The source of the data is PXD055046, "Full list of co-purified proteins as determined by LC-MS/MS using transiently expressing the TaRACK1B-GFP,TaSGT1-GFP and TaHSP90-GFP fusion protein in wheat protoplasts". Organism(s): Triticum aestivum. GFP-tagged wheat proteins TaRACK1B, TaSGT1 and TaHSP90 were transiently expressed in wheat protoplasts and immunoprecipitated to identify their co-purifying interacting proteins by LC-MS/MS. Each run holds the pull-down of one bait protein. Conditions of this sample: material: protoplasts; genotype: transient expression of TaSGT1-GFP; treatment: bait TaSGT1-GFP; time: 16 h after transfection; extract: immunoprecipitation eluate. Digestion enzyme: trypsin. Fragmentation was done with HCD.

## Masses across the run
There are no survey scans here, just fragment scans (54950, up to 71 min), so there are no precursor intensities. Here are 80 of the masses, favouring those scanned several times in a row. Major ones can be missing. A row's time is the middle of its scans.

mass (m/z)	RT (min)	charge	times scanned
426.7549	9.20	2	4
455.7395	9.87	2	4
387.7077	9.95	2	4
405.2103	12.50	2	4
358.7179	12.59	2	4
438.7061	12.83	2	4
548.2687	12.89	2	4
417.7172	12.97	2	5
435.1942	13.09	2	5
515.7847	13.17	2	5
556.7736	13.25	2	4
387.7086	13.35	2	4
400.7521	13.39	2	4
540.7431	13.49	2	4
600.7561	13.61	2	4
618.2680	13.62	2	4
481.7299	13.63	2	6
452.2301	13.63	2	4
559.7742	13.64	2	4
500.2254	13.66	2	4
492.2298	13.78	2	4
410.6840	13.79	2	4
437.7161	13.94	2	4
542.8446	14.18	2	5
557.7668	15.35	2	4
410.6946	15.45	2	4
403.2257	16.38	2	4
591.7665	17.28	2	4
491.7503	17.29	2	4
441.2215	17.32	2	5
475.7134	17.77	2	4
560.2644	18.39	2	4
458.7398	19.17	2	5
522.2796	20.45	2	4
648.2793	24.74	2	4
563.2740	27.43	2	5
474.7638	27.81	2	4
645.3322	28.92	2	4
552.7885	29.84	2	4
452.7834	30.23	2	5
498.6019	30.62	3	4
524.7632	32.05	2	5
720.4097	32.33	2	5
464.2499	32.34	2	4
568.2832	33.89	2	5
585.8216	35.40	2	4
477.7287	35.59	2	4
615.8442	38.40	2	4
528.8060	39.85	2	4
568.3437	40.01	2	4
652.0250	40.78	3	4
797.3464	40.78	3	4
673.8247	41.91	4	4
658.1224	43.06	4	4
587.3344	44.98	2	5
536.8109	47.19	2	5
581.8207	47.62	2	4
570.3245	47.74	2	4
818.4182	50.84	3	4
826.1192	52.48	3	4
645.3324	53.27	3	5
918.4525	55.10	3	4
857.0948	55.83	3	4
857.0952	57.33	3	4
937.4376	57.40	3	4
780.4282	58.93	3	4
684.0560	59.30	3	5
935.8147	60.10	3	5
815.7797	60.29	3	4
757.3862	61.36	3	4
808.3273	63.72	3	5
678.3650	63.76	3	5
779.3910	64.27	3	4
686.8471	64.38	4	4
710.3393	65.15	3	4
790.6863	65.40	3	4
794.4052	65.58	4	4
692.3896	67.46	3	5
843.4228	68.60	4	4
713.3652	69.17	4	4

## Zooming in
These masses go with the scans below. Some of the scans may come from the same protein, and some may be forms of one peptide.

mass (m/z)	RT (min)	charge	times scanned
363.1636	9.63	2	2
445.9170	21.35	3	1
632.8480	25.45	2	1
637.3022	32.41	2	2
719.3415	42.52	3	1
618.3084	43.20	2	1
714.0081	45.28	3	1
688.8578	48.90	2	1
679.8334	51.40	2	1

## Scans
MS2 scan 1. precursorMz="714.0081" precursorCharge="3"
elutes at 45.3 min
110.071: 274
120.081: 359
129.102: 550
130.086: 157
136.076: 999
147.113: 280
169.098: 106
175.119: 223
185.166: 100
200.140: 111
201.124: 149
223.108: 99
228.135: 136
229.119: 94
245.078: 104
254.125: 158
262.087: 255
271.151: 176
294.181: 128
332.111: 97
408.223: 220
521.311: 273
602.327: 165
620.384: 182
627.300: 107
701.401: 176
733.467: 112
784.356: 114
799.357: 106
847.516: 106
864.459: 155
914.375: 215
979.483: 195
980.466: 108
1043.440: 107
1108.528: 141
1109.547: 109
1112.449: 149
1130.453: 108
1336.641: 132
Peak identities:
y1	147.113
y2	294.181
y3	408.223
y4	521.311
y5	620.384
y6	733.467
y7	847.516
b2	271.151
b5	627.300
b7	799.357
b8	914.375
b9	1043.440
b10	1130.453
y1-H2O	129.102
y1-NH3	130.086
b2-NH3	254.125
b10-H2O	1112.449
internal-NL-CO	200.140
internal-NL	228.135
internal-DE	245.078
internal-DES	332.111
F immonium	120.081
Y immonium	136.076
Peptide: NRPMQGDDESYNLVLNFK
Estimated confidence: very strong, 99%
Another precursor seems to contribute: M[Oxidation]NLSDEVDLEDYVSRPDK/3 at m/z 714.33, with b2 262.087, y5 602.327, y6 701.401, y7 864.459, y8 979.483, y9 1108.528, y11 1336.641

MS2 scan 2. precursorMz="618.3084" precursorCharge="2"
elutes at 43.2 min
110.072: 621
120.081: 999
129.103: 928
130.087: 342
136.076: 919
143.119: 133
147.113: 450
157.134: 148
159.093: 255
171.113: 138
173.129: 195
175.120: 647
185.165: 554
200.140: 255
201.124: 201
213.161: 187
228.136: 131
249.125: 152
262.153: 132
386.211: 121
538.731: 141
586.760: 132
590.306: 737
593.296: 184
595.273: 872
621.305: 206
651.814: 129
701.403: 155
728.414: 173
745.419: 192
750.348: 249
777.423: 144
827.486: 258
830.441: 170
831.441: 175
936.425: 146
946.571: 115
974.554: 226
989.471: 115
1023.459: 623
Peak identities:
y1	175.120
y2	262.153
y5	621.305
y6	750.348
y7	936.425
y8	1023.459
b2	213.161
a2	185.165
W immonium	159.093
Peptide: LVSWEMVESR
Estimated confidence: very strong, 99%

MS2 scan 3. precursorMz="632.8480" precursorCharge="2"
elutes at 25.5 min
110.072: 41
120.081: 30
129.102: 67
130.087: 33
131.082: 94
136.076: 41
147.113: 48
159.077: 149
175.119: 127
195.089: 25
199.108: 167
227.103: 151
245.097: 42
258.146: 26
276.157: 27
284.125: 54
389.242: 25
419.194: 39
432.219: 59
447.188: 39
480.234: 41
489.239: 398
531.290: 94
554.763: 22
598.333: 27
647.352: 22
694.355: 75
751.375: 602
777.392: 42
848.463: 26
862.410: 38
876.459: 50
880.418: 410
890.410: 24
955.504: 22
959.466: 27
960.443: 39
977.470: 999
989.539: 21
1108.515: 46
Peak identities:
y1	147.113
y2	276.157
y3	389.242
b7	777.392
b8	876.459
b9	989.539
y1-H2O	129.102
y1-NH3	130.087
y2-H2O	258.146
a8	848.463
Y immonium	136.076
Peptide: RAEYVSAVLEK
Estimated confidence: moderate, 80%
Another precursor seems to contribute: SAMPEGYVQER/2 at m/z 633.79, with b2 159.077, y1 175.119, y3 432.219, y4 531.290, y5 694.355, y6 751.375, y7 880.418, y8 977.470, y9 1108.515

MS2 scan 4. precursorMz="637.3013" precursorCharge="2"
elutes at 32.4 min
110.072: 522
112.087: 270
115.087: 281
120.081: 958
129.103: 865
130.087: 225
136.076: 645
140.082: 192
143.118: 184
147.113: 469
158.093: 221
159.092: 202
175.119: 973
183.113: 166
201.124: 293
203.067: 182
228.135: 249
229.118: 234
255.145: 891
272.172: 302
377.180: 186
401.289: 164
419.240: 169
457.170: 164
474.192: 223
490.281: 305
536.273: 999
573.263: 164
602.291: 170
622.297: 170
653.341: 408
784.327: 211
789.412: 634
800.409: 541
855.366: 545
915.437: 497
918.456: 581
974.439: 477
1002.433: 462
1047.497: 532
Peak identities:
y1	175.119
y2	272.172
y3	419.240
y4	490.281
y5	653.341
y6	800.409
y7	915.437
y8++	536.273
b2	203.067
b4	474.192
b6	784.327
b7	855.366
b8	1002.433
y1-NH3	158.093
y2-NH3	255.145
b4-NH3	457.170
a8	974.439
R-NH3 immonium	112.087
F immonium	120.081
Y immonium	136.076
Peptide: SDRDFYAFPR
Estimated confidence: very strong, 99%

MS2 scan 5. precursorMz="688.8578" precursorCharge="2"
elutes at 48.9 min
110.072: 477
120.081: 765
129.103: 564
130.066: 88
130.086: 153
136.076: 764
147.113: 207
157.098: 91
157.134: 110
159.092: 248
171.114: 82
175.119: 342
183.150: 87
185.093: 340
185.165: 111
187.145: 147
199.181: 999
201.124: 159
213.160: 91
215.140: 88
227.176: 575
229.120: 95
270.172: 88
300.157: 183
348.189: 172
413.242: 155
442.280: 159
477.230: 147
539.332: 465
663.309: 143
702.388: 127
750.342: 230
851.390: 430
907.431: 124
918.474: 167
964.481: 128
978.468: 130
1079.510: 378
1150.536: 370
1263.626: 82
Peak identities:
y1	147.113
y3	348.189
y4	477.230
y5	663.309
y6	750.342
y7	851.390
y8	964.481
y9	1079.510
y10	1150.536
y11	1263.626
b2	227.176
b4	413.242
y1-H2O	129.103
y1-NH3	130.086
a2	199.181
internal-IT-CO	187.145
internal-DI-CO	201.124
internal-IT	215.140
internal-DI	229.120
internal-LAD	300.157
W immonium	159.092
Peptide: LLADITSWENSK
Estimated confidence: very strong, 99%

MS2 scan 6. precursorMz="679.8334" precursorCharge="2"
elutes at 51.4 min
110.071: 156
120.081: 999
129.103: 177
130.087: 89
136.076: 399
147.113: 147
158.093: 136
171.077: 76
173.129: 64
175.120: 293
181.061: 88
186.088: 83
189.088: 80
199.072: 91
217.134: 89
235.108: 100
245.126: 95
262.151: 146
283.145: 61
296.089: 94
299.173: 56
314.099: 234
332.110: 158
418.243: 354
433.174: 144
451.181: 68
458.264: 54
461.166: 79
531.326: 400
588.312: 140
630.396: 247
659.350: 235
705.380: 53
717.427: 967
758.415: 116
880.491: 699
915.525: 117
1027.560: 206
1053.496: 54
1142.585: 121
Peak identities:
y1	175.120
y2	262.151
y4	418.243
y5	531.326
y6	630.396
y7	717.427
y8	880.491
y9	1027.560
y10	1142.585
b3	332.110
y1-NH3	158.093
y2-NH3	245.126
b2-H2O	199.072
b3-H2O	314.099
b4-H2O	461.166
a2	189.088
F immonium	120.081
Y immonium	136.076
Peptide: ESDFYSVLGVSR
Estimated confidence: very strong, 99%

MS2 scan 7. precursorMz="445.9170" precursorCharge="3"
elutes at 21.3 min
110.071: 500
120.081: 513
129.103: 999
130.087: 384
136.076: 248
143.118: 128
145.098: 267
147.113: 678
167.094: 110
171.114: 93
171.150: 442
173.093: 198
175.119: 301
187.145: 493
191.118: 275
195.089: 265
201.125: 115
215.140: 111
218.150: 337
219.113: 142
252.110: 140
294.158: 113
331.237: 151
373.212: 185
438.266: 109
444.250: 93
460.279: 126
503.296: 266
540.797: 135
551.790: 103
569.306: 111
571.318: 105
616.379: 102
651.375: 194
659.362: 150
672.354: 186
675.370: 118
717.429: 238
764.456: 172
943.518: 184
Peak identities:
y1	147.113
y2	218.150
y3	331.237
y4	460.279
y9	943.518
y10++	540.797
y11++	569.306
y1-H2O	129.103
y1-NH3	130.087
y2-NH3	201.125
y5-NH3	571.318
a2	171.150
internal-GHG	252.110
internal-VGH	294.158
H immonium	110.071
Peptide: VVGHGLNAQELAK
Estimated confidence: very strong, 99%

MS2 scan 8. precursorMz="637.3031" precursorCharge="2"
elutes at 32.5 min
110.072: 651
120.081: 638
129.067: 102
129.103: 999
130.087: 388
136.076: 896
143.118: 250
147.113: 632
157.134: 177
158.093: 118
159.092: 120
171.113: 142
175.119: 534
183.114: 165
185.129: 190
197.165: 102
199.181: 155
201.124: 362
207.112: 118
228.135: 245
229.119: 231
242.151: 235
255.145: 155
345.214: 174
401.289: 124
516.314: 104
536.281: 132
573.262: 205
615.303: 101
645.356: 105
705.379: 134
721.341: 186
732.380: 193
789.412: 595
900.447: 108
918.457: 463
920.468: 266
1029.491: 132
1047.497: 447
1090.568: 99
Peak identities:
y1	175.119
y8++	536.281
y1-NH3	158.093
y2-NH3	255.145
F immonium	120.081
Y immonium	136.076
Peptide: SDRDFYAFPR
Estimated confidence: weak, 60%

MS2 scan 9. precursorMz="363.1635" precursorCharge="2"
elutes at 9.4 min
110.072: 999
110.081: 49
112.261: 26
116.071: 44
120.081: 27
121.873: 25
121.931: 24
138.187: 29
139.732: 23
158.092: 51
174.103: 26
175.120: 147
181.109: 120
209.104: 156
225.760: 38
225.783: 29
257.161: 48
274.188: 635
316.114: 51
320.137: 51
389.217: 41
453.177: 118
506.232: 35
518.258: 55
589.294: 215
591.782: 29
Peak identities: no ion series assigned
Peptide: no reliable match

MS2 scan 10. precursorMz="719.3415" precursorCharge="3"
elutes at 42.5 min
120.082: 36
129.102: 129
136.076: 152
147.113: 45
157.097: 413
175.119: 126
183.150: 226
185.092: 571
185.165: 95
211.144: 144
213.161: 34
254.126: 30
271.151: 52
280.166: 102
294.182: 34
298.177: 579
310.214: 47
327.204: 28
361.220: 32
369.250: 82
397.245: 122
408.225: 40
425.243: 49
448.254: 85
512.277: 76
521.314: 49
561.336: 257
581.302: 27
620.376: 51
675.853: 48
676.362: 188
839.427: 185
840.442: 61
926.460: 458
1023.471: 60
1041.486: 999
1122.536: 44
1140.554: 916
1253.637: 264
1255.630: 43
Compared with scan 1, this peptide measures about 16.00 Da heavier. Recurring here: that scan's b2, y1, y2, y3, y4 and y5.
Peak identities:
y1	147.113
y2	294.182
y3	408.225
y4	521.314
y5	620.376
b2	271.151
y1-H2O	129.102
b2-NH3	254.126
F immonium	120.082
Y immonium	136.076
Peptide: NRPM[Oxidation]QGDDESYNLVLNFK
Estimated confidence: strong, 90%

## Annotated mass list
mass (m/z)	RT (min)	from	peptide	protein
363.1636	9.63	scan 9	no label	-
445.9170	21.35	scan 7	VVGHGLNAQELAK	Methyltransferase type 11 domain-containing protein (A0A9R1J9X5)
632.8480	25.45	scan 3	RAEYVSAVLEK (uncertain)	superoxide dismutase (A0A3B6R832), if the peptide is right
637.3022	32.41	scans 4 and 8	SDRDFYAFPR	Methyltransferase type 11 domain-containing protein (A0A9R1J9X5)
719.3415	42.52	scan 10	NRPM[Oxidation]QGDDESYNLVLNFK	Uncharacterized protein (A0A3B6MNB6)
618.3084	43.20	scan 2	LVSWEMVESR	superoxide dismutase (A0A3B6R832)
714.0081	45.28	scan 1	NRPMQGDDESYNLVLNFK	Uncharacterized protein (A0A3B6MNB6)
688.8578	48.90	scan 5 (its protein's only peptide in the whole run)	LLADITSWENSK	Remorin C-terminal domain-containing protein (A0A9R1IVP4) (rests on one peptide)
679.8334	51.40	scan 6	ESDFYSVLGVSR	Uncharacterized protein (A0A3B6MNB6)

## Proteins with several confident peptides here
- Scans 1, 6 and 10: 2 peptides of Uncharacterized protein (LOC123102859, A0A3B6MNB6). These scans cover residues 178-189 and 286-303 of its 538 residues.
- Scans 4 and 7: 2 peptides of Methyltransferase type 11 domain-containing protein (CFC21_024194, A0A9R1J9X5). These scans cover residues 52-61 and 108-120 of its 266 residues. Scan 8 may belong here too.